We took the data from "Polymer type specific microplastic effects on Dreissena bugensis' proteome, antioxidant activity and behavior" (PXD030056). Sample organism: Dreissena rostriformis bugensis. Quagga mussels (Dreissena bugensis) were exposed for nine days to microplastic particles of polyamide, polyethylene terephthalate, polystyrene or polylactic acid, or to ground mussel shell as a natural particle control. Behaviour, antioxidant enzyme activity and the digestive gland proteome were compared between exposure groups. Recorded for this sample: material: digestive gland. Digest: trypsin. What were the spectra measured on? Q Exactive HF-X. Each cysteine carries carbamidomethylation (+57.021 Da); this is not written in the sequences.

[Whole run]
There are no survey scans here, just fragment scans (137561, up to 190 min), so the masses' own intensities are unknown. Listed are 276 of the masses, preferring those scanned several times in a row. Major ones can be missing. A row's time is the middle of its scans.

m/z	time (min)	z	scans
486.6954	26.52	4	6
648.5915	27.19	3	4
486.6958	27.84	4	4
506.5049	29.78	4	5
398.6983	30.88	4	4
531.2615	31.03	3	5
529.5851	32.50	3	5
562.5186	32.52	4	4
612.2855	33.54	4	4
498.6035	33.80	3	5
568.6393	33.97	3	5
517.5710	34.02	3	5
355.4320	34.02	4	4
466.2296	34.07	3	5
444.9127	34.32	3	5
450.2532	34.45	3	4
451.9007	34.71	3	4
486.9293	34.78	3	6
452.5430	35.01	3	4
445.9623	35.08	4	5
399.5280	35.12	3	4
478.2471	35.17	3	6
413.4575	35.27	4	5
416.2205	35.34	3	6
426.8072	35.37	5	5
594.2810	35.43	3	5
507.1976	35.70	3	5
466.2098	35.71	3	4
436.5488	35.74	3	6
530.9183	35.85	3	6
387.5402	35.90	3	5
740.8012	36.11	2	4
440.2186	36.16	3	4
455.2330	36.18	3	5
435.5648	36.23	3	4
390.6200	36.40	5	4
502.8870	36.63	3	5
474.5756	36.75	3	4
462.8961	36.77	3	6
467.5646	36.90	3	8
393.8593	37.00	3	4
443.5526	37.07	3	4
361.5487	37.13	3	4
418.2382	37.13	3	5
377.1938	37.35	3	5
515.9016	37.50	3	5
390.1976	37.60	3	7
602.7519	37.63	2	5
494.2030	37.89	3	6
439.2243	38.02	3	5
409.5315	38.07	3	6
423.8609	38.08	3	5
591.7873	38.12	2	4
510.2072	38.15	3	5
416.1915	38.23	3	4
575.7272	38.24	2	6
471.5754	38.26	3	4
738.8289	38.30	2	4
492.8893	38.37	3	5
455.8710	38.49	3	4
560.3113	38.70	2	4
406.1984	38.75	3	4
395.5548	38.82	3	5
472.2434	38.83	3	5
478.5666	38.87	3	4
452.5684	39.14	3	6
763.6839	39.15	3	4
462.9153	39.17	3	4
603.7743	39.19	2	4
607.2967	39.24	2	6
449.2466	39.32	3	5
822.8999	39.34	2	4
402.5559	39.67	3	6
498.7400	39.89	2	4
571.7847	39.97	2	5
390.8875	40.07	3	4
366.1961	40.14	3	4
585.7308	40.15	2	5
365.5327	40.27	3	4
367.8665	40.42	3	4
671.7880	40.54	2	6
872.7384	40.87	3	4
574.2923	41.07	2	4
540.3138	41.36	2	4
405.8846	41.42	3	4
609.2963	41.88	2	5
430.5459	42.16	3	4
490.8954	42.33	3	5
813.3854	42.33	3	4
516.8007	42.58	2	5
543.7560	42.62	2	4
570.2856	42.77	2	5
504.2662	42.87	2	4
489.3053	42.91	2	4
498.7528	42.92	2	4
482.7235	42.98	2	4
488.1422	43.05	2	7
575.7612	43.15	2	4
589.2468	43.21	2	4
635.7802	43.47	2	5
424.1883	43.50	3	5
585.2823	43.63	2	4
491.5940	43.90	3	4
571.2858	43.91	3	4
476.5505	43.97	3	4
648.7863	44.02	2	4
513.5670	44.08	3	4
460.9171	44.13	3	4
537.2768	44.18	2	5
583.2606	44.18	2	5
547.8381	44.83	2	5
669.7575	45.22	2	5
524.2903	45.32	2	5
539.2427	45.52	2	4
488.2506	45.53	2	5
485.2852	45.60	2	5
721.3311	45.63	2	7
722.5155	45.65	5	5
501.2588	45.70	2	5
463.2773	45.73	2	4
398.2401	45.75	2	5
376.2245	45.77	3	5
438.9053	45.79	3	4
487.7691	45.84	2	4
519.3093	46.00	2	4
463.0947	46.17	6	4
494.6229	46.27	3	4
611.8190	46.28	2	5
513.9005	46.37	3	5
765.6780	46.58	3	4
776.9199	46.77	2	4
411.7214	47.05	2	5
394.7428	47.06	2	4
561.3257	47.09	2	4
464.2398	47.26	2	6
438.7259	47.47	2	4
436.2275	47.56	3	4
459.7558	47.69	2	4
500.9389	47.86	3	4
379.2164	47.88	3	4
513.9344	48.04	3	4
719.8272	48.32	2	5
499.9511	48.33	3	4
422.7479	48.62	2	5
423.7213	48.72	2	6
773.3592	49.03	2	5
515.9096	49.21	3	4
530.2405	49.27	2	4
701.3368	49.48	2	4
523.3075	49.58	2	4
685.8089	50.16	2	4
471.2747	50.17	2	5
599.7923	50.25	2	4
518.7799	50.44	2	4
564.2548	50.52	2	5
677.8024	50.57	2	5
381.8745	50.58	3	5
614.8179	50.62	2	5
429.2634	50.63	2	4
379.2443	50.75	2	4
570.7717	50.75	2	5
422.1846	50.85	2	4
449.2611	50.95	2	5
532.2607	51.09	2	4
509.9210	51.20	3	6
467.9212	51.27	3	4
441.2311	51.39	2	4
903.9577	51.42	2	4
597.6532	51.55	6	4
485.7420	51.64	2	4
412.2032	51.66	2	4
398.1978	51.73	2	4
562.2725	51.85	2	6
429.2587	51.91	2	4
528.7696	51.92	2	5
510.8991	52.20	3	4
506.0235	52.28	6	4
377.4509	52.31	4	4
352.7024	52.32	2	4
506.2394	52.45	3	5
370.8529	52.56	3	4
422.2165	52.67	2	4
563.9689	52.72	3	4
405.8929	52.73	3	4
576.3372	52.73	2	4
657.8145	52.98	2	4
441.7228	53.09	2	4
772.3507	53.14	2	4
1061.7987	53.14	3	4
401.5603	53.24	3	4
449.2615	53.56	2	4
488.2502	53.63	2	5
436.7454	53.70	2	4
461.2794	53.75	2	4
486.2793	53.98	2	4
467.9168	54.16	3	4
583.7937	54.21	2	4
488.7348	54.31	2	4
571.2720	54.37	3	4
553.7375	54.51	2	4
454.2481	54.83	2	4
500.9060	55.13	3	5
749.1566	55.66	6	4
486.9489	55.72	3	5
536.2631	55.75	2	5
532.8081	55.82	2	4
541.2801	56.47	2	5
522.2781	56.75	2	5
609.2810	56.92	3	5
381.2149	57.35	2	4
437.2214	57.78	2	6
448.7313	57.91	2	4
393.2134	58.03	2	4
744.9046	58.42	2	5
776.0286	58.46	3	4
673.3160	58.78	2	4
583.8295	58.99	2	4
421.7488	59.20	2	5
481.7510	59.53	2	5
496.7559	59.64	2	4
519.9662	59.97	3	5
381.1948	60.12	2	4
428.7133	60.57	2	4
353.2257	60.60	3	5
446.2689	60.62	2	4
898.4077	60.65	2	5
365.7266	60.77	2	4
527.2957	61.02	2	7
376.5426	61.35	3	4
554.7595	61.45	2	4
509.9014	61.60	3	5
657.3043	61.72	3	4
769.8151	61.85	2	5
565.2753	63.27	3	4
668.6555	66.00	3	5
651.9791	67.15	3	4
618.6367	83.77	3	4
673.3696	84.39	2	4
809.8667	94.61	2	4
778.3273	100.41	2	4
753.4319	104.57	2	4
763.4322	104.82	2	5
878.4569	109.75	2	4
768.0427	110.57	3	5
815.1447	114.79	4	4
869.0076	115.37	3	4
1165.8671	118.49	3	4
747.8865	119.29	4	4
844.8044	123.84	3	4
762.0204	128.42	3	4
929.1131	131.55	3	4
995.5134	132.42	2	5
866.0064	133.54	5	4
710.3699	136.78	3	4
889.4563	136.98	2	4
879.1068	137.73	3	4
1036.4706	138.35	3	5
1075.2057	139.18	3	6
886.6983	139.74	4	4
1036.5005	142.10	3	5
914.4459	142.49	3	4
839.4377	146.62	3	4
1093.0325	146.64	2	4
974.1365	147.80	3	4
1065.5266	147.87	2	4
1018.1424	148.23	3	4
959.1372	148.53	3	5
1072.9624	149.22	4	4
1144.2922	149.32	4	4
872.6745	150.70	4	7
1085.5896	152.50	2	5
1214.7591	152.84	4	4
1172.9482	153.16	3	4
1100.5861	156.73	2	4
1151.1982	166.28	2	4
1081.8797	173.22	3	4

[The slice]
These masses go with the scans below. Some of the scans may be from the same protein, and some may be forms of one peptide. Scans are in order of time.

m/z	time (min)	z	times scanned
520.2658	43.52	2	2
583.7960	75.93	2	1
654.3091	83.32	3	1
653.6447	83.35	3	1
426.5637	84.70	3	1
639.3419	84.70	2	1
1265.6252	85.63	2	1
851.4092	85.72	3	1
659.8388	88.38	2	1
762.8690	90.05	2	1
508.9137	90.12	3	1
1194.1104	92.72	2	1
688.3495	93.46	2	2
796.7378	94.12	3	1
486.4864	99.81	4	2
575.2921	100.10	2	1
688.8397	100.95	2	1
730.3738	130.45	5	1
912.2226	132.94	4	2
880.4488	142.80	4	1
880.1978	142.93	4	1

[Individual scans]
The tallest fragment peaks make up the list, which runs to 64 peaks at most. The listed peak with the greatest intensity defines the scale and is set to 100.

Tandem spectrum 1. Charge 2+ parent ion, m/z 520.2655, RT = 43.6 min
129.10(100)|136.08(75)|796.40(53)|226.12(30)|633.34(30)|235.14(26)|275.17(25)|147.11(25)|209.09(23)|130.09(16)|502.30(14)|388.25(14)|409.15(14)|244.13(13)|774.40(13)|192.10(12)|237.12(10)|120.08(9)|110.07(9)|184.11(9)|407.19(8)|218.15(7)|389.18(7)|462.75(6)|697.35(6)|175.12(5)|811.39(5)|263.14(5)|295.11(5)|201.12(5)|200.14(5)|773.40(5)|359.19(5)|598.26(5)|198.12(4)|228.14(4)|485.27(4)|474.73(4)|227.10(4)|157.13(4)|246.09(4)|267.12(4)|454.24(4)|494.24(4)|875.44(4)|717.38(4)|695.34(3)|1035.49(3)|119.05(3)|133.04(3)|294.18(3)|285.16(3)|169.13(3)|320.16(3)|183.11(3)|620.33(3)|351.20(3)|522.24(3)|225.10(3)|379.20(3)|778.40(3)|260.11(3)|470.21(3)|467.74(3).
Fragment annotation: 129.10 = y1-H2O, 130.09 = y1-NH3, 136.08 = immonium Y, 147.11 = y1, 200.14 = y2-H2O, 201.12 = y2-NH3, 218.15 = y2, 226.12 = b2-H2O, 227.10 = b2-NH3, 228.14 = internal NI, 244.13 = b2, 246.09 = internal MN, 267.12 = internal YM-CO, 275.17 = y3, 285.16 = internal NIG, 295.11 = internal YM, 379.20 = a3, 388.25 = y4, 389.18 = b3-H2O, 407.19 = b3, 409.15 = internal YMN, 454.24 = y8-NH3^2, 462.75 = y8^2, 485.27 = y5-NH3, 502.30 = y5, 522.24 = internal YMNI, 633.34 = y6, 796.40 = y7
Putative peptide: DKYMNIGAK
Confidence: 99%

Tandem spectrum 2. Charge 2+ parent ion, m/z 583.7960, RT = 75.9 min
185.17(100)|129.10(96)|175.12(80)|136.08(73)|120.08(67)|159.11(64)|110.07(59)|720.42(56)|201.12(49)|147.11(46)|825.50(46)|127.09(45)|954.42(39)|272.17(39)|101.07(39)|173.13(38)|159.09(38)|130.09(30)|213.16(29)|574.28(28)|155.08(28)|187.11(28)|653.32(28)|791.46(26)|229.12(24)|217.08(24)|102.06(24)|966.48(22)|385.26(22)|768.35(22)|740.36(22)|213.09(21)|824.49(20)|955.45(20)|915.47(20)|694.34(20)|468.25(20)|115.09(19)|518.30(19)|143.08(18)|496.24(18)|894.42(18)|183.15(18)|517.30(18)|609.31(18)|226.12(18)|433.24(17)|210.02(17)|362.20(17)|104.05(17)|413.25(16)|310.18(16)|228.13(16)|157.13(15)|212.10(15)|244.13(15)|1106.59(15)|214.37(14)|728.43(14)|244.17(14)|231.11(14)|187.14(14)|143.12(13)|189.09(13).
Fragment annotation: none
Putative peptide: unidentified

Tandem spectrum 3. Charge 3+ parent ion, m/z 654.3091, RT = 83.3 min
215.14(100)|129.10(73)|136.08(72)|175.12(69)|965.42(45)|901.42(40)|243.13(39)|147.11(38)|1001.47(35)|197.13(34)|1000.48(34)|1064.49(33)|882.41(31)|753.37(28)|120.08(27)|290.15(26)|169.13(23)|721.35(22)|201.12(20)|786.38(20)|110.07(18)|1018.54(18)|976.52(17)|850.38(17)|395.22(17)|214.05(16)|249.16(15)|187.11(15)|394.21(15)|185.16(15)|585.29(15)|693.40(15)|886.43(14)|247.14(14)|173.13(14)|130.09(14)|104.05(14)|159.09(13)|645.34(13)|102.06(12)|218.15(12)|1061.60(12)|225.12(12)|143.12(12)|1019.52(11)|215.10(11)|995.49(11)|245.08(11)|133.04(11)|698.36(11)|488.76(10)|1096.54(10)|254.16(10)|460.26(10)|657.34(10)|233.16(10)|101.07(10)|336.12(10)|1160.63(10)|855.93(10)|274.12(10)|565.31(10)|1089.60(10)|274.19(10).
Fragment annotation: 102.06 = immonium E, 104.05 = immonium M, 120.08 = immonium F, 175.12 = y1, 290.15 = y2, 565.31 = y4, 753.37 = y6, 855.93 = y14^2, 882.41 = y7, 995.49 = y8, 1096.54 = y9
Putative peptide: TM(+15.99)KDELETIEGMKFDR selected as M+2
Confidence: 99%

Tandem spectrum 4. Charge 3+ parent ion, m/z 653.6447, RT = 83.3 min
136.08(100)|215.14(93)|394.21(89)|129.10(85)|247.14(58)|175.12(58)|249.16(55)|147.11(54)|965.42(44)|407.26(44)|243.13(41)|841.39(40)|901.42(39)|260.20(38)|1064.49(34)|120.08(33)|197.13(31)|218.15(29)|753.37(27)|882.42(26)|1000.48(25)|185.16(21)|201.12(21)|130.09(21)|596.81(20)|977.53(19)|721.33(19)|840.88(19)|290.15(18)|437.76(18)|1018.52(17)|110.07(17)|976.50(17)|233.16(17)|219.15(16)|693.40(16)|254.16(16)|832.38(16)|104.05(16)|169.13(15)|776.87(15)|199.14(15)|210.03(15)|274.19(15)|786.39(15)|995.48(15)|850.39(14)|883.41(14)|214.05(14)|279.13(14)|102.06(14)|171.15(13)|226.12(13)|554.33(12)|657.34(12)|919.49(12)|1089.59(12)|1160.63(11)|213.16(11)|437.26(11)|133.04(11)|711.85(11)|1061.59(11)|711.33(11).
Fragment annotation: 102.06 = immonium E, 104.05 = immonium M, 120.08 = immonium F, 175.12 = y1, 290.15 = y2, 753.37 = y6, 882.42 = y7, 995.48 = y8
Putative peptide: TM(+15.99)KDELETIEGMKFDR
Confidence: 90%

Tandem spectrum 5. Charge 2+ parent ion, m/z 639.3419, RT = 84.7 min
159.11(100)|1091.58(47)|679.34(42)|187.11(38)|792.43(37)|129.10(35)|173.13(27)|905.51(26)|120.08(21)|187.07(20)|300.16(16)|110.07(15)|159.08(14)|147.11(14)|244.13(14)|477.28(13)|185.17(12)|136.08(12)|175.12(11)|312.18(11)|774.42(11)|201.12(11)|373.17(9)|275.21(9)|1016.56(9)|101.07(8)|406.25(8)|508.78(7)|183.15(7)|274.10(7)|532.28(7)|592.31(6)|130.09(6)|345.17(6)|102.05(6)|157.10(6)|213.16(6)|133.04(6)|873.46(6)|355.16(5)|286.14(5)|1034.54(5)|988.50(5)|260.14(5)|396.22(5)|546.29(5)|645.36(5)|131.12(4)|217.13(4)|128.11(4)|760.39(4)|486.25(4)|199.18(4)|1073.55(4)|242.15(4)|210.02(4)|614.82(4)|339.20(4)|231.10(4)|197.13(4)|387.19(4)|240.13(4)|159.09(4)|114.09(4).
Fragment annotation: 102.05 = immonium E, 129.10 = y1-H2O, 130.09 = y1-NH3, 147.11 = y1, 157.10 = internal VG, 159.08 = internal GE-CO, 159.11 = a2, 173.13 = internal IS-CO, 187.07 = internal GE, 187.11 = b2, 201.12 = internal IS, 244.13 = b3, 260.14 = internal MK, 274.10 = internal SDA, 275.21 = y2, 286.14 = internal VGE, 300.16 = internal GEL, 345.17 = a4, 355.16 = b4-H2O, 373.17 = b4, 387.19 = internal ISDA, 406.25 = y3, 477.28 = y4, 486.25 = b5, 508.78 = y9-H2O^2, 546.29 = y10^2, 592.31 = y5, 679.34 = y6, 774.42 = y7-H2O, 792.43 = y7, 905.51 = y8, 1034.54 = y9, 1091.58 = y10
Putative peptide: SVGELISDAMKK
Confidence: 99%

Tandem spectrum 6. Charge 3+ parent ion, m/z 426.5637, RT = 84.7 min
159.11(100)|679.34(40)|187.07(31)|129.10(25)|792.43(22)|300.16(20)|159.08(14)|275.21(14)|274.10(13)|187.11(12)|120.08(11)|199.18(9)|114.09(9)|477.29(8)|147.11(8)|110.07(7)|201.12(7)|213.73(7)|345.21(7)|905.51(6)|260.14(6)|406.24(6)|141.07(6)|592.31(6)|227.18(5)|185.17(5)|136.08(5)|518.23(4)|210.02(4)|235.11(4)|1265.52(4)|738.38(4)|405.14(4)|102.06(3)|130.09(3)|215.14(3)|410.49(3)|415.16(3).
The same neutral mass as scan 5, at another charge and at about the same time. Shared peaks include that scan's y1, y2, y3, y4, y5, y6, y7 and y8.
Fragment annotation: 102.06 = immonium E, 129.10 = y1-H2O, 130.09 = y1-NH3, 147.11 = y1, 159.08 = internal GE-CO, 159.11 = a2, 187.07 = internal GE, 187.11 = b2, 199.18 = internal LI-CO, 201.12 = internal IS, 227.18 = internal LI, 260.14 = internal MK, 274.10 = internal SDA, 275.21 = y2, 300.16 = internal GEL, 405.14 = internal SDAM, 406.24 = y3, 477.29 = y4, 592.31 = y5, 679.34 = y6, 792.43 = y7, 905.51 = y8
Putative peptide: SVGELISDAMKK
Confidence: 99%

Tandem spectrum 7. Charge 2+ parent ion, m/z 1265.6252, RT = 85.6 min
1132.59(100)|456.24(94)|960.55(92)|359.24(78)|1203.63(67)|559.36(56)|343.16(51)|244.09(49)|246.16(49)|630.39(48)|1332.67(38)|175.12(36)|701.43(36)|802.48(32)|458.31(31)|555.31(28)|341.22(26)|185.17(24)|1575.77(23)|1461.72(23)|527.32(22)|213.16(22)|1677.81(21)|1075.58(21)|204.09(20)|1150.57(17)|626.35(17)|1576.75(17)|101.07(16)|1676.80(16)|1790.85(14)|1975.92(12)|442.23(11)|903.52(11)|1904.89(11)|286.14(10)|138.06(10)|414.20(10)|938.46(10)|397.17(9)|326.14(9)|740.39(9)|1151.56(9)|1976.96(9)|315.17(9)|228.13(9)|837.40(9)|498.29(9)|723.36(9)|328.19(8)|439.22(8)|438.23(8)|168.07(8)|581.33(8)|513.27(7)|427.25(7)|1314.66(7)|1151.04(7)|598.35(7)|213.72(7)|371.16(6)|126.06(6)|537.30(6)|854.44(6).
Fragment annotation: 101.07 = immonium Q, 175.12 = y1, 185.17 = a2, 213.16 = b2, 228.13 = internal VQ, 244.09 = internal QD, 246.16 = y2, 286.14 = internal DVA, 341.22 = b3, 343.16 = internal VQD, 359.24 = y3, 414.20 = internal QDVA, 438.23 = b4-H2O, 439.22 = b4-NH3, 442.23 = internal VQDV, 456.24 = b4, 458.31 = y4, 537.30 = b5-H2O, 555.31 = b5, 559.36 = y5, 598.35 = a6, 626.35 = b6, 630.39 = y6, 701.43 = y7, 723.36 = b7-NH3, 740.39 = b7, 802.48 = y8, 837.40 = b8-NH3, 854.44 = b8, 903.52 = y9, 938.46 = b9-NH3, 960.55 = y10, 1075.58 = y11, 1132.59 = y12, 1151.04 = y23-NH3^2, 1203.63 = y13, 1314.66 = y14-H2O, 1332.67 = y14, 1461.72 = y15, 1575.77 = y16, 1676.80 = y17, 1677.81 = y17 13C, 1790.85 = y18, 1904.89 = y19, 1975.92 = y20
Putative peptide: LVQDVANNTNEEAGDGTTAATVLAR
Confidence: 99%

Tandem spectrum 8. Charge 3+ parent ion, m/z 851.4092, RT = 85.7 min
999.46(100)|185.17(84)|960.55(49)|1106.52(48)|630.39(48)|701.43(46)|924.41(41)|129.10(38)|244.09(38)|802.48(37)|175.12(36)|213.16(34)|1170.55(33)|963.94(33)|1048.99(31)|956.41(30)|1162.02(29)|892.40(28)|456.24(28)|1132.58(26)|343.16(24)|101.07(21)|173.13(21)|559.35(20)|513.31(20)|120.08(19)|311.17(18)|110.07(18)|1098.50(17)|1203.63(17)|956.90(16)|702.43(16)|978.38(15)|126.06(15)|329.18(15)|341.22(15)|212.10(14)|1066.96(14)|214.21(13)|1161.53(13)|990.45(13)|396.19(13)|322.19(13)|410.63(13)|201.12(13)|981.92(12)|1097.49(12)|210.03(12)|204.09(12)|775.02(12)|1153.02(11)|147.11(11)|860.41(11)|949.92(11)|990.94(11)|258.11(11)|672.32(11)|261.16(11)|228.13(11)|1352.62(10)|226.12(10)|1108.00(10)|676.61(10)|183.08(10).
Compared with scan 7, the neutral mass is about 21.97 Da heavier. Recurring here: that scan's y1, y5, y6, y7, y8, y10, y12 and y13.
Fragment annotation: 101.07 = immonium Q, 173.13 = internal TV-CO, 175.12 = y1, 185.17 = a2, 201.12 = internal TV, 213.16 = b2, 228.13 = internal VQ, 244.09 = internal QD, 258.11 = internal EAG, 341.22 = b3, 343.16 = internal VQD, 456.24 = b4, 559.35 = y5, 630.39 = y6, 701.43 = y7, 802.48 = y8, 960.55 = y10, 963.94 = y19^2, 990.45 = y20-H2O^2, 990.94 = y20-NH3^2, 999.46 = y20^2, 1048.99 = y21^2, 1097.49 = y22-H2O^2, 1106.52 = y22^2, 1132.58 = y12, 1161.53 = y23-H2O^2, 1162.02 = y23-NH3^2, 1170.55 = y23^2, 1203.63 = y13
Putative peptide: LVQDVANNTNEEAGDGTTAATVLAR and a sodium ion in place of a proton (+21.982 Da), position not fixed by the fragments
Confidence: 90%

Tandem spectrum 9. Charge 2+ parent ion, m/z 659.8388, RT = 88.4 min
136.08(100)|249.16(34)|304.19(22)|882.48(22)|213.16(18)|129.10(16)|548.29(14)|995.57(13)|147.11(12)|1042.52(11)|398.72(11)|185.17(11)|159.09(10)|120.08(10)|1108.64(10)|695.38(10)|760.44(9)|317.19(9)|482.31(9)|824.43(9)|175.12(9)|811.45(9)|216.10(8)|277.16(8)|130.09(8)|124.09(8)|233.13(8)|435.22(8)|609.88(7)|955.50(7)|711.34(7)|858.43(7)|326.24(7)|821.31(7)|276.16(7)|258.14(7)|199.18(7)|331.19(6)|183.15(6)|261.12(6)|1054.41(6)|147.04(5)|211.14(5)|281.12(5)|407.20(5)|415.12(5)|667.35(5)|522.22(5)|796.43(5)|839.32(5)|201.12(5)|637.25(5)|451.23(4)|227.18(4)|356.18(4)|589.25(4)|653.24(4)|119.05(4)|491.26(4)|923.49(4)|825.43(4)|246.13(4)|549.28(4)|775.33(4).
Fragment annotation: 120.08 = immonium F, 129.10 = y1-H2O, 130.09 = y1-NH3, 136.08 = immonium Y, 147.11 = y1, 249.16 = a2, 277.16 = b2, 435.22 = y4, 695.38 = y6, 858.43 = y7, 955.50 = y8, 1042.52 = y9
Putative peptide: YISPYFINSSK
Confidence: 90%

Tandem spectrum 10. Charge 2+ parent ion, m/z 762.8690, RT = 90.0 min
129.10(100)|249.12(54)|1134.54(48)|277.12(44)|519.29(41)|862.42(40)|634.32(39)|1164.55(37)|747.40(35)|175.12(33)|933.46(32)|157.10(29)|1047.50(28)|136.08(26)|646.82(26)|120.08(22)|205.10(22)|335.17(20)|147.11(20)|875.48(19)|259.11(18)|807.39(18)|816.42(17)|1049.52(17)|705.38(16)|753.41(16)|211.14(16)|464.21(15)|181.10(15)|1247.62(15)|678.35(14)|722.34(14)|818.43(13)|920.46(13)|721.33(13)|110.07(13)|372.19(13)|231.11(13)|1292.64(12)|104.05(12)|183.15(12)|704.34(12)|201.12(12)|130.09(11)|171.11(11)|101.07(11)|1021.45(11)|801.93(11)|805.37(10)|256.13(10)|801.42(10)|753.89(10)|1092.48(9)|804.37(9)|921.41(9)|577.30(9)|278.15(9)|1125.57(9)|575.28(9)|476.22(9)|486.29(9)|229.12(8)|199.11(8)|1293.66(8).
Fragment annotation: 104.05 = immonium M, 129.10 = y1-H2O, 130.09 = y1-NH3, 147.11 = y1, 205.10 = a2, 278.15 = y2, 335.17 = y3, 464.21 = y4, 476.22 = b4, 577.30 = y5, 646.82 = y11^2, 678.35 = y6, 807.39 = y7, 920.46 = y8, 1049.52 = y9, 1164.55 = y10, 1292.64 = y11
Putative peptide: TMKDELETIEGMK
Confidence: 99%

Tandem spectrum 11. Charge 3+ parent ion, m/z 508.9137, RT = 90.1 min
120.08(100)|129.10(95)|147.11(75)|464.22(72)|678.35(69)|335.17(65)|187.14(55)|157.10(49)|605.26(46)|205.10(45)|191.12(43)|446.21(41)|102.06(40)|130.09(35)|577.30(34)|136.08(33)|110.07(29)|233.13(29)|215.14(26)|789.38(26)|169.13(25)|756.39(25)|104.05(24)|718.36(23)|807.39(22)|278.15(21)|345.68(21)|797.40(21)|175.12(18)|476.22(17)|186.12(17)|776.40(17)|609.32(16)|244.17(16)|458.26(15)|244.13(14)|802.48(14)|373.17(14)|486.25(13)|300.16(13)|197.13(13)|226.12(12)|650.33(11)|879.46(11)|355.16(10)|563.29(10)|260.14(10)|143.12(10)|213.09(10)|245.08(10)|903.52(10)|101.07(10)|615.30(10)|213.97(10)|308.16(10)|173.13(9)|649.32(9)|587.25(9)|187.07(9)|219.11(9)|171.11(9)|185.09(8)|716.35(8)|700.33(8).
Same neutral mass as scan 10, at another charge and at about the same time. Recurring here: that scan's b4, y1, y2, y3, y4, y5, y6 and y7.
Fragment annotation: 102.06 = immonium E, 104.05 = immonium M, 129.10 = y1-H2O, 130.09 = y1-NH3, 147.11 = y1, 205.10 = a2, 260.14 = y2-H2O, 278.15 = y2, 300.16 = internal IEG, 335.17 = y3, 355.16 = internal KDE-H2O, 373.17 = internal KDE, 446.21 = y4-H2O, 464.22 = y4, 476.22 = b4, 486.25 = internal KDEL, 577.30 = y5, 587.25 = b5-H2O, 605.26 = b5, 678.35 = y6, 700.33 = b6-H2O, 789.38 = y7-H2O, 807.39 = y7
Putative peptide: TMKDELETIEGMK
Confidence: 99%

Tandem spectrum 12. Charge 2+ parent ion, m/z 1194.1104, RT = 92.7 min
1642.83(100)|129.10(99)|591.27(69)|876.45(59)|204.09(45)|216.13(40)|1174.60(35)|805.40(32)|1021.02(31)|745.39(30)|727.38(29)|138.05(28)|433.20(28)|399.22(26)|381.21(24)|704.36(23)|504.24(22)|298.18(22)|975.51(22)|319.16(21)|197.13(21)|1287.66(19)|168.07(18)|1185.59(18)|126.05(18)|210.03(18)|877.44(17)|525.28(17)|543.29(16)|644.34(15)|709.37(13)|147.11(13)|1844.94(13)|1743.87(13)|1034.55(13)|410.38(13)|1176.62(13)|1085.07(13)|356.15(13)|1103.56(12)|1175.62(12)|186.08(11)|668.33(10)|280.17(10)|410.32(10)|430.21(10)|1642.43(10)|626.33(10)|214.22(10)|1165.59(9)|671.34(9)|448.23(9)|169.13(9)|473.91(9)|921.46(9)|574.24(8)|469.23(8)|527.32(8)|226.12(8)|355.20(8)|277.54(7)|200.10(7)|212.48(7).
Fragment annotation: 129.10 = y1-H2O, 147.11 = y1, 169.13 = internal PV-CO, 197.13 = internal PV, 200.10 = internal AQ, 216.13 = internal SK, 280.17 = internal PVT-H2O, 298.18 = internal PVT, 319.16 = y3, 356.15 = internal PEE, 399.22 = internal PVTT, 433.20 = y4, 469.23 = internal PEEI, 504.24 = y5, 525.28 = b5-H2O, 543.29 = b5, 574.24 = y6-NH3, 591.27 = y6, 626.33 = b6-H2O, 644.34 = b6, 668.33 = internal PEEIAQ, 704.36 = y7, 727.38 = b7-H2O, 745.39 = b7, 805.40 = y8, 876.45 = y9, 975.51 = y10, 1021.02 = y20^2, 1085.07 = y21^2, 1103.56 = y11, 1174.60 = y12, 1185.59 = prec-NH3^2, 1642.83 = y16, 1743.87 = y17, 1844.94 = y18
Putative peptide: MSKPVTTPEEIAQVATISANGDK
Confidence: 99%

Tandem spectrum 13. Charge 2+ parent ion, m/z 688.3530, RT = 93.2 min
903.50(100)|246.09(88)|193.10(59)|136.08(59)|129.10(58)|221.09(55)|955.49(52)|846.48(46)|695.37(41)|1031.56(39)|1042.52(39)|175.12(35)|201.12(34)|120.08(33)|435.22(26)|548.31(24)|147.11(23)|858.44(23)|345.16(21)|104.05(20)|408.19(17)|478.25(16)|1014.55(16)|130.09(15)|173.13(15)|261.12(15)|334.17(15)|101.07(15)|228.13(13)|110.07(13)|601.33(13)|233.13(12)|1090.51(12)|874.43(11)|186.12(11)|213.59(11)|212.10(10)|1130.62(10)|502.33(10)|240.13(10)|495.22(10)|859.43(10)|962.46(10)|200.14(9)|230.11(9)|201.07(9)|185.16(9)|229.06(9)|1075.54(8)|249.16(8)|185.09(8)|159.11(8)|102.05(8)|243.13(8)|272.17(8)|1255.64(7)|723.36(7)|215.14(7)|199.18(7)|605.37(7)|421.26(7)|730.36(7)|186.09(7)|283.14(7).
Against scan 9, the neutral mass is about 57.03 Da heavier. The peaks in common include that scan's y1, y4, y6, y7, y8 and y9.
Fragment annotation: 120.08 = immonium F, 129.10 = y1-H2O, 130.09 = y1-NH3, 136.08 = immonium Y, 147.11 = y1, 193.10 = a2, 221.09 = b2, 334.17 = b3, 408.19 = internal PYF, 435.22 = y4, 478.25 = y8^2, 495.22 = internal SPYF, 548.31 = y5, 695.37 = y6, 858.44 = y7, 955.49 = y8, 1042.52 = y9
Putative peptide: GYISPYFINSSK
Confidence: 90%

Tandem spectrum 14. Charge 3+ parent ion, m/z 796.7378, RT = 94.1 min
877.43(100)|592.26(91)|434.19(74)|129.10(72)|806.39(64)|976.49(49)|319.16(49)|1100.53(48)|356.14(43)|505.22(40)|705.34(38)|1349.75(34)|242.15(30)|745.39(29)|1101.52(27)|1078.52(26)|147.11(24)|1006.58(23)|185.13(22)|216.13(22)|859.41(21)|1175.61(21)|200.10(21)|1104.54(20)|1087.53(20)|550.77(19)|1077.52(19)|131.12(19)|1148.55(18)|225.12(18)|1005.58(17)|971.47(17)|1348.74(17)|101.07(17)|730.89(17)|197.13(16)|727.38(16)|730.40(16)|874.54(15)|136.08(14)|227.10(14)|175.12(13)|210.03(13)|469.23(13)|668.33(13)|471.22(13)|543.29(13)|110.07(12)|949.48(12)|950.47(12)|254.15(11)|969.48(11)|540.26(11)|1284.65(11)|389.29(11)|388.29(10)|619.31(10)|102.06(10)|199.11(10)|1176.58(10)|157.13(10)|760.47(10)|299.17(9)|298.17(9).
Relative to scan 12, this peptide measures about 0.99 Da heavier. Shared peaks include that scan's b5, b7, y1 and y3. Moved by the same mass: that scan's y4 to 434.19, y5 to 505.22, y6 to 592.26, y7 to 705.34, y8 to 806.39.
Fragment annotation: 101.07 = immonium Q, 102.06 = immonium E, 129.10 = y1-H2O, 147.11 = y1, 157.13 = internal IA-CO, 185.13 = internal IA, 197.13 = internal PV, 199.11 = internal TP, 200.10 = internal AQ, 216.13 = internal SK, 227.10 = internal PE, 298.17 = internal PVT, 299.17 = internal AQV, 319.16 = y3, 356.14 = internal PEE, 434.19 = y4, 469.23 = internal PEEI, 505.22 = y5, 540.26 = internal PEEIA, 543.29 = b5, 550.77 = b10^2, 592.26 = y6, 668.33 = internal PEEIAQ, 705.34 = y7, 727.38 = b7-H2O, 745.39 = b7, 806.39 = y8, 859.41 = y9-H2O, 877.43 = y9, 969.48 = b19-NH3^2, 971.47 = b9, 976.49 = y10, 1087.53 = y11-NH3, 1100.53 = b10, 1104.54 = y11, 1175.61 = y12, 1284.65 = b12
Putative peptide: MSKPVTTPEEIAQVATISAN(+0.98)GDK
Confidence: 99%

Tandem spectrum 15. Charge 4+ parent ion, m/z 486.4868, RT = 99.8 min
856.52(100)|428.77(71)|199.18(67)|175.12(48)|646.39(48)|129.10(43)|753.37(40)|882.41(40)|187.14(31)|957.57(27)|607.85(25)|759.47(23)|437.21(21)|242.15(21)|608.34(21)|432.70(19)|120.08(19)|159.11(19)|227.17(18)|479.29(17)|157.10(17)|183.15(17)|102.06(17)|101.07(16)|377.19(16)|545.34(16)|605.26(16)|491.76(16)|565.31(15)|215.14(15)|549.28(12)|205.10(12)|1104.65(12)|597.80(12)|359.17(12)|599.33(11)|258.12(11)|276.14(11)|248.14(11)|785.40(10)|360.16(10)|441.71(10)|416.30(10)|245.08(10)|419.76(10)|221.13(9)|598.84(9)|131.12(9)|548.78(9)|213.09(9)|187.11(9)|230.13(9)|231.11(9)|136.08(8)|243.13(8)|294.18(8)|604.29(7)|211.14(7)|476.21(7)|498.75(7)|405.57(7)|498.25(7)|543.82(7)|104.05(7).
Relative to scan 4, this peptide measures about 15.99 Da lighter. Shared peaks include that scan's y1, y6 and y7.
Fragment annotation: 102.06 = immonium E, 104.05 = immonium M, 120.08 = immonium F, 175.12 = y1, 205.10 = a2, 377.19 = y6^2, 432.70 = y7-H2O^2, 437.21 = y3, 441.71 = y7^2, 476.21 = b4, 498.25 = y8^2, 498.75 = y8^2 13C, 548.78 = y9^2, 565.31 = y4, 604.29 = y10-H2O^2, 605.26 = b5, 753.37 = y6, 882.41 = y7
Putative peptide: TMKDELETIEGMKFDR
Confidence: 99%

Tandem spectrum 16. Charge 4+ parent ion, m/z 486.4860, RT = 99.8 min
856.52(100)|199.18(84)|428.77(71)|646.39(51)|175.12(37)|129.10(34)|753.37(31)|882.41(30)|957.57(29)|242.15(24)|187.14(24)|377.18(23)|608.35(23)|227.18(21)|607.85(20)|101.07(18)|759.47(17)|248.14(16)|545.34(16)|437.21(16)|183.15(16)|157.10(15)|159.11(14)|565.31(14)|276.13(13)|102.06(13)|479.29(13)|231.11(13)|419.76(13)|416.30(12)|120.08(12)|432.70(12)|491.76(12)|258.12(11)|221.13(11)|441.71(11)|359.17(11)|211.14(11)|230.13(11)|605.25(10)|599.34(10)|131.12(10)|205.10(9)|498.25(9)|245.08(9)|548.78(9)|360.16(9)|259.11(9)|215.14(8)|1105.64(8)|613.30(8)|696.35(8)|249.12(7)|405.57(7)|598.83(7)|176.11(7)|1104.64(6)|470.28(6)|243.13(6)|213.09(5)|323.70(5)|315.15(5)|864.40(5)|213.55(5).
The same precursor as scan 15 and at about the same time. Recurring here: scan 15's y3, y4, y6, y6^2, y7, y7^2, y8^2 and y9^2.
Fragment annotation: 102.06 = immonium E, 120.08 = immonium F, 175.12 = y1, 205.10 = a2, 377.18 = y6^2, 432.70 = y7-H2O^2, 437.21 = y3, 441.71 = y7^2, 498.25 = y8^2, 548.78 = y9^2, 565.31 = y4, 605.25 = b5, 613.30 = y10^2, 696.35 = y5, 753.37 = y6, 864.40 = y7-H2O, 882.41 = y7
Putative peptide: TMKDELETIEGMKFDR
Confidence: 99%

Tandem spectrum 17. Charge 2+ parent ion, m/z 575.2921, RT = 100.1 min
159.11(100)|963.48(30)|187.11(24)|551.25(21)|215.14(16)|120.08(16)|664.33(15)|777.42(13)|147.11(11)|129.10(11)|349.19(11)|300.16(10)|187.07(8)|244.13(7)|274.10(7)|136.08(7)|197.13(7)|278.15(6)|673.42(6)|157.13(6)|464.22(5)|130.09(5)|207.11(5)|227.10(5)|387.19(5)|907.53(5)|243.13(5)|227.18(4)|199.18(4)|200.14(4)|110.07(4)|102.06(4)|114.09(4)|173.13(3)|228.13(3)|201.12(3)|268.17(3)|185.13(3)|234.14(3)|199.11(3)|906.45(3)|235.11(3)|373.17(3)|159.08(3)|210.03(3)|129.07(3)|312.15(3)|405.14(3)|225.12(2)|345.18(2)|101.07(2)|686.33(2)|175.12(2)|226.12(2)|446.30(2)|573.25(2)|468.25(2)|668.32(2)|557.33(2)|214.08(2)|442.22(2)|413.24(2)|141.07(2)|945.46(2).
Against scan 5, this peptide measures about 128.10 Da lighter. Shared peaks include scan 5's b2, b3, b4 and y1. Shifted by that mass: that scan's y3 to 278.15 (y2 here), y4 to 349.19 (y3 here), y5 to 464.22 (y4 here), y6 to 551.25 (y5 here), y7 to 664.33 (y6 here).
Fragment annotation: 102.06 = immonium E, 129.10 = y1-H2O, 130.09 = y1-NH3, 147.11 = y1, 159.08 = internal GE-CO, 159.11 = a2, 173.13 = internal IS-CO, 187.07 = internal GE, 187.11 = b2, 199.18 = internal LI-CO, 201.12 = internal IS, 215.14 = internal EL-CO, 225.12 = internal EL-H2O, 226.12 = b3-H2O, 227.18 = internal LI, 243.13 = internal EL, 244.13 = b3, 274.10 = internal SDA, 278.15 = y2, 300.16 = internal GEL, 345.18 = a4, 349.19 = y3, 373.17 = b4, 387.19 = internal ISDA, 405.14 = internal SDAM, 413.24 = internal GELI, 464.22 = y4, 468.25 = b5-H2O, 551.25 = y5, 664.33 = y6, 777.42 = y7, 963.48 = y9
Putative peptide: SVGELISDAMK
Confidence: 99%

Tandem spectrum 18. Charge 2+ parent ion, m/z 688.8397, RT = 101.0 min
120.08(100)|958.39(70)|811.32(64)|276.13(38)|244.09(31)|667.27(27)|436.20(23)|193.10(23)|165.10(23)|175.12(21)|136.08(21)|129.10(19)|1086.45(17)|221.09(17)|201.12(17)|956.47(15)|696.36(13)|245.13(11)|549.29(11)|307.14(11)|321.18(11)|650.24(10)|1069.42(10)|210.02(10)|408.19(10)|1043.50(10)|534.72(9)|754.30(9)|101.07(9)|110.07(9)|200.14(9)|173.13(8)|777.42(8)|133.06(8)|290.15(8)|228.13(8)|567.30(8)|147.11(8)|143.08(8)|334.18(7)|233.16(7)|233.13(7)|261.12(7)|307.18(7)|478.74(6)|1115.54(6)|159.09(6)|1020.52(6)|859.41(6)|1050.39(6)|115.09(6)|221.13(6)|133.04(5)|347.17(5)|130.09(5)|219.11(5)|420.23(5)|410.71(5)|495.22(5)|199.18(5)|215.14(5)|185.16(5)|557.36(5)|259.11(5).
Against scan 13, the neutral mass is about 0.97 Da heavier. Recurring here: scan 13's b2, b3 and y1. Moved by the same mass: scan 13's y4 to 436.20, y5 to 549.29, y6 to 696.36, y7 to 859.41, y8 to 956.47.
Fragment annotation: 120.08 = immonium F, 129.10 = y1-H2O, 130.09 = y1-NH3, 136.08 = immonium Y, 147.11 = y1, 193.10 = a2, 221.09 = b2, 321.18 = y3, 334.18 = b3, 408.19 = internal PYF, 436.20 = y4, 478.74 = y8^2, 495.22 = internal SPYF, 549.29 = y5, 696.36 = y6, 859.41 = y7, 956.47 = y8, 1043.50 = y9
Putative peptide: GYISPYFIN(+0.98)SSK
Confidence: 99%

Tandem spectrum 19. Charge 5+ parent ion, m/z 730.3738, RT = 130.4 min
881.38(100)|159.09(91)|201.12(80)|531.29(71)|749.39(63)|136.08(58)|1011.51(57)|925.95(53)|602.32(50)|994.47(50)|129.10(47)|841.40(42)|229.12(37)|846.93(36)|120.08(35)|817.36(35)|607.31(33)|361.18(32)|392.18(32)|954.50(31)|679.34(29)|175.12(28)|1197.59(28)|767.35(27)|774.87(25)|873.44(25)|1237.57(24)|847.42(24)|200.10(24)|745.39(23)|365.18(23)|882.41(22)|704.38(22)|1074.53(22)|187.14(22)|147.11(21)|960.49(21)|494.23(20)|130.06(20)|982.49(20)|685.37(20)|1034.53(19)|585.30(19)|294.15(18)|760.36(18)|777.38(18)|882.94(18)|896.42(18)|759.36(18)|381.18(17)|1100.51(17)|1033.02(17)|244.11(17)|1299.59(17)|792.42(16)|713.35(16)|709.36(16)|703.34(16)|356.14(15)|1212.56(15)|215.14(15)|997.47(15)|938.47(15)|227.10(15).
Fragment annotation: 129.10 = y1-H2O, 147.11 = y1, 607.31 = b11^2, 679.34 = y6, 745.39 = b7, 792.42 = y7, 846.93 = y16^2, 873.44 = y17-H2O^2, 925.95 = y18^2, 982.49 = y19^2, 1033.02 = y20^2, 1034.53 = y9, 1074.53 = y10-NH3, 1100.51 = b10
Putative peptide: MSKPVTTPEEIAQVATISAN(+0.98)GDKSVGELISDAMKK selected as M+1
Confidence: 90%

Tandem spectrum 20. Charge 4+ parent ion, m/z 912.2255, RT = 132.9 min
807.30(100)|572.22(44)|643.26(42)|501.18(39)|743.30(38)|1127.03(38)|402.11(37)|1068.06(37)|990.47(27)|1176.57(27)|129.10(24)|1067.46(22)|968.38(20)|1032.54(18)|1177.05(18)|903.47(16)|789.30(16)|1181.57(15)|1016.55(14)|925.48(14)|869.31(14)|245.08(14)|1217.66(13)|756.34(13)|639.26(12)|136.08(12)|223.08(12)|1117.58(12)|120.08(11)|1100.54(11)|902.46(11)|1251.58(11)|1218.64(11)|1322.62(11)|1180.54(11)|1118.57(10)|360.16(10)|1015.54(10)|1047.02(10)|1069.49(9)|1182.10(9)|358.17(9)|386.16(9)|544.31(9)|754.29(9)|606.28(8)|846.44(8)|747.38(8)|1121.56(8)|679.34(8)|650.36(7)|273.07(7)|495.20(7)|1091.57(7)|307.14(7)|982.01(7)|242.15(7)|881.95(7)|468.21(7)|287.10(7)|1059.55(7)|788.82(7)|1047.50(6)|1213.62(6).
Fragment annotation: 129.10 = y1-H2O, 679.34 = y6, 747.38 = b14-H2O^2, 846.44 = y16^2, 881.95 = y17^2, 925.48 = y18^2, 982.01 = y19^2, 1016.55 = y9-H2O, 1032.54 = y20^2, 1059.55 = y21-NH3^2, 1068.06 = y21^2, 1091.57 = y10, 1100.54 = b10, 1117.58 = y22^2, 1176.57 = b23-NH3^2, 1213.62 = b11
Putative peptide: MSKPVTTPEEIAQVATISANGDKSVGELISDAMKK
Confidence: 90%

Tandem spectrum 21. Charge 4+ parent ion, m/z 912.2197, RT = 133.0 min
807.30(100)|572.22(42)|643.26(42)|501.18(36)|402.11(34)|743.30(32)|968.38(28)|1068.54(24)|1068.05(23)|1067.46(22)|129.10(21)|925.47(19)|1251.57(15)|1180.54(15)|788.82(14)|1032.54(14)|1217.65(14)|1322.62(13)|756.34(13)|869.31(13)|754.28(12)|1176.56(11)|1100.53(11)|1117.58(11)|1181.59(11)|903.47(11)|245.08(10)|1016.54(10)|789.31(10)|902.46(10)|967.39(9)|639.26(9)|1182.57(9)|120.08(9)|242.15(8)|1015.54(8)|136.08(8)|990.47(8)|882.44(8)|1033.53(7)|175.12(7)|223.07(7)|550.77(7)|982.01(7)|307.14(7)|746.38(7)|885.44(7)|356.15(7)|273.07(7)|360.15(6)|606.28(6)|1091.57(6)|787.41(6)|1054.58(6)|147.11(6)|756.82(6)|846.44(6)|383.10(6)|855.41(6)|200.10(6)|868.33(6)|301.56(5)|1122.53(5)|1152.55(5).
The same precursor as scan 20 and at about the same time. The peaks in common include scan 20's b10, y10, y16^2, y18^2, y19^2, y20^2, y21^2 and y22^2.
Fragment annotation: 129.10 = y1-H2O, 147.11 = y1, 550.77 = b10^2, 846.44 = y16^2, 925.47 = y18^2, 982.01 = y19^2, 1016.54 = y9-H2O, 1032.54 = y20^2, 1068.05 = y21^2, 1091.57 = y10, 1100.53 = b10, 1117.58 = y22^2
Putative peptide: MSKPVTTPEEIAQVATISANGDKSVGELISDAMKK
Confidence: 90%

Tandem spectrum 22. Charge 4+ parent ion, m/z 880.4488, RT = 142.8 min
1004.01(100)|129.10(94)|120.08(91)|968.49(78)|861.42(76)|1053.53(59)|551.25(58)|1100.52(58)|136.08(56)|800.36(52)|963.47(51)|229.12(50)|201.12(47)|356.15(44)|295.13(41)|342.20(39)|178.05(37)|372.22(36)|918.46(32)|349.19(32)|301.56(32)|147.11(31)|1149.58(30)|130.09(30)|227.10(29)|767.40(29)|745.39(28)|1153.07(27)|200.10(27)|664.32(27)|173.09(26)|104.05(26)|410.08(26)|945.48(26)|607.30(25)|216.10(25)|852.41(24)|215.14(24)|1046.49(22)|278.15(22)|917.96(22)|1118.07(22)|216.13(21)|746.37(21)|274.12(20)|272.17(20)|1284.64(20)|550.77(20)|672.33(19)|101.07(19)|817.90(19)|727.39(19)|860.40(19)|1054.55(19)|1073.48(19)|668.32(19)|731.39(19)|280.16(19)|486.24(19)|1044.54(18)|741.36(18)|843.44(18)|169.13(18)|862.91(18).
Fragment annotation: 101.07 = immonium Q, 104.05 = immonium M, 129.10 = y1-H2O, 130.09 = y1-NH3, 147.11 = y1, 173.09 = internal AT, 200.10 = internal AQ, 201.12 = internal VT, 215.14 = internal TI, 216.13 = internal SK, 227.10 = internal PE, 278.15 = y2, 349.19 = y3, 356.15 = internal PEE, 372.22 = internal KSVG, 486.24 = b9^2, 550.77 = b10^2, 551.25 = y5, 607.30 = b11^2, 664.32 = y6, 668.32 = internal PEEIAQ, 727.39 = b7-H2O, 745.39 = b7, 817.90 = y16^2, 852.41 = y17-H2O^2, 861.42 = y17^2, 917.96 = y18^2, 918.46 = y18^2 13C, 945.48 = y9-H2O, 963.47 = y9, 968.49 = y19^2, 1004.01 = y20^2, 1044.54 = y10-H2O, 1053.53 = y21^2, 1054.55 = b21-H2O^2, 1100.52 = b10, 1149.58 = y11, 1153.07 = y23^2, 1284.64 = b12
Putative peptide: MSKPVTTPEEIAQVATISANGDKSVGELISDAMK selected as M+1
Confidence: 98%

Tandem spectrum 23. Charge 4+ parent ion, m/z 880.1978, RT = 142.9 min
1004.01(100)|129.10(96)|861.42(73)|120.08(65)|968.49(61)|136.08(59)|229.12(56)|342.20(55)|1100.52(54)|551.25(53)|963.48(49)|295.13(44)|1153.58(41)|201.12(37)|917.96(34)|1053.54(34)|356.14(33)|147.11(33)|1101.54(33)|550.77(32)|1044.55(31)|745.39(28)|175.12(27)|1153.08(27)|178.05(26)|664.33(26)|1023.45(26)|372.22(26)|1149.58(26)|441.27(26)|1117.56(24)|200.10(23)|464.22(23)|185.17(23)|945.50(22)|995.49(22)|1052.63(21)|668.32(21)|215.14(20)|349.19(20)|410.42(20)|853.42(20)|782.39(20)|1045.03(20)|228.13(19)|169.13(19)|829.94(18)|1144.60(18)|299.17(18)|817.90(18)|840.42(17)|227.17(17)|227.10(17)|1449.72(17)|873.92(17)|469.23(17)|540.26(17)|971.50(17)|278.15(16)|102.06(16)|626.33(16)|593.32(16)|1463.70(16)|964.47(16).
Relative to scan 21, the neutral mass is about 128.09 Da lighter. The peaks in common include scan 21's b10, b10^2 and y1. Shifted by that mass, divided by the ion's charge: that scan's y10 to 963.48 (y9 here), y16^2 to 782.39 (y15^2 here), y18^2 to 861.42 (y17^2 here), y19^2 to 917.96 (y18^2 here), y20^2 to 968.49 (y19^2 here).
Fragment annotation: 102.06 = immonium E, 129.10 = y1-H2O, 147.11 = y1, 200.10 = internal AQ, 201.12 = internal VT, 215.14 = internal TI, 227.10 = internal PE, 227.17 = internal LI, 228.13 = internal QV, 278.15 = y2, 299.17 = internal AQV, 349.19 = y3, 356.14 = internal PEE, 372.22 = internal KSVG, 464.22 = y4, 469.23 = internal PEEI, 550.77 = b10^2, 551.25 = y5, 626.33 = b6-H2O, 664.33 = y6, 668.32 = internal PEEIAQ, 745.39 = b7, 782.39 = y15^2, 817.90 = y16^2, 861.42 = y17^2, 917.96 = y18^2, 963.48 = y9, 968.49 = y19^2, 971.50 = b9, 995.49 = y20-NH3^2, 1004.01 = y20^2, 1044.55 = y10-H2O, 1045.03 = y21-NH3^2, 1053.54 = y21^2, 1100.52 = b10, 1117.56 = y22^2, 1149.58 = y11, 1153.08 = y23^2, 1153.58 = y23^2 13C, 1449.72 = y14
Putative peptide: MSKPVTTPEEIAQVATISANGDKSVGELISDAMK
Confidence: 99%

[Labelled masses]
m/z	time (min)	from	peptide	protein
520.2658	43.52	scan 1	DKYMNIGAK	Heat shock protein 60 (A0A9D4HIY9)
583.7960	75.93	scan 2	unknown	-
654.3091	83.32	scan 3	TM(+15.99)KDELETIEGMKFDR selected as M+2	Heat shock protein 60 (A0A9D4HIY9)
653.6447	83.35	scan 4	TM(+15.99)KDELETIEGMKFDR	Heat shock protein 60 (A0A9D4HIY9)
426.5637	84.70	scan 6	SVGELISDAMKK	Heat shock protein 60 (A0A9D4HIY9)
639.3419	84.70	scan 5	SVGELISDAMKK	Heat shock protein 60 (A0A9D4HIY9)
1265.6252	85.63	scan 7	LVQDVANNTNEEAGDGTTAATVLAR	Heat shock protein 60 (A0A9D4HIY9)
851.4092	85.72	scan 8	LVQDVANNTNEEAGDGTTAATVLAR with a sodium ion in place of a proton (+21.982 Da); the site is not settled	Heat shock protein 60 (A0A9D4HIY9)
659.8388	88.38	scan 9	YISPYFINSSK	Heat shock protein 60 (A0A9D4HIY9)
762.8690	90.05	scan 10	TMKDELETIEGMK	Heat shock protein 60 (A0A9D4HIY9)
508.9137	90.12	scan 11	TMKDELETIEGMK	Heat shock protein 60 (A0A9D4HIY9)
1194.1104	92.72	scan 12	MSKPVTTPEEIAQVATISANGDK	Heat shock protein 60 (A0A9D4HIY9)
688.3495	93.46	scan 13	GYISPYFINSSK	Heat shock protein 60 (A0A9D4HIY9)
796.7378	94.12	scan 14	MSKPVTTPEEIAQVATISAN(+0.98)GDK	Heat shock protein 60 (A0A9D4HIY9)
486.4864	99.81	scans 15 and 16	TMKDELETIEGMKFDR	Heat shock protein 60 (A0A9D4HIY9)
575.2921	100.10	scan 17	SVGELISDAMK	Heat shock protein 60 (A0A9D4HIY9)
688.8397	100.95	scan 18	GYISPYFIN(+0.98)SSK	Heat shock protein 60 (A0A9D4HIY9)
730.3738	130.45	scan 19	MSKPVTTPEEIAQVATISAN(+0.98)GDKSVGELISDAMKK selected as M+1	Heat shock protein 60 (A0A9D4HIY9)
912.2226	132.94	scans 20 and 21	MSKPVTTPEEIAQVATISANGDKSVGELISDAMKK	Heat shock protein 60 (A0A9D4HIY9)
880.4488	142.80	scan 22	MSKPVTTPEEIAQVATISANGDKSVGELISDAMK selected as M+1	Heat shock protein 60 (A0A9D4HIY9)
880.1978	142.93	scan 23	MSKPVTTPEEIAQVATISANGDKSVGELISDAMK	Heat shock protein 60 (A0A9D4HIY9)

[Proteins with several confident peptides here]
- Scans 1, 3, 4, 5, 6, 7, 8, 9, 10, 11, 12, 13, 14, 15, 16, 17, 18, 19, 20, 21, 22 and 23: 11 peptides of Heat shock protein 60 (DPMN_062056, A0A9D4HIY9, Dreissena polymorpha). These scans cover residues 93-126, 163-197 and 211-238 of its 580 residues.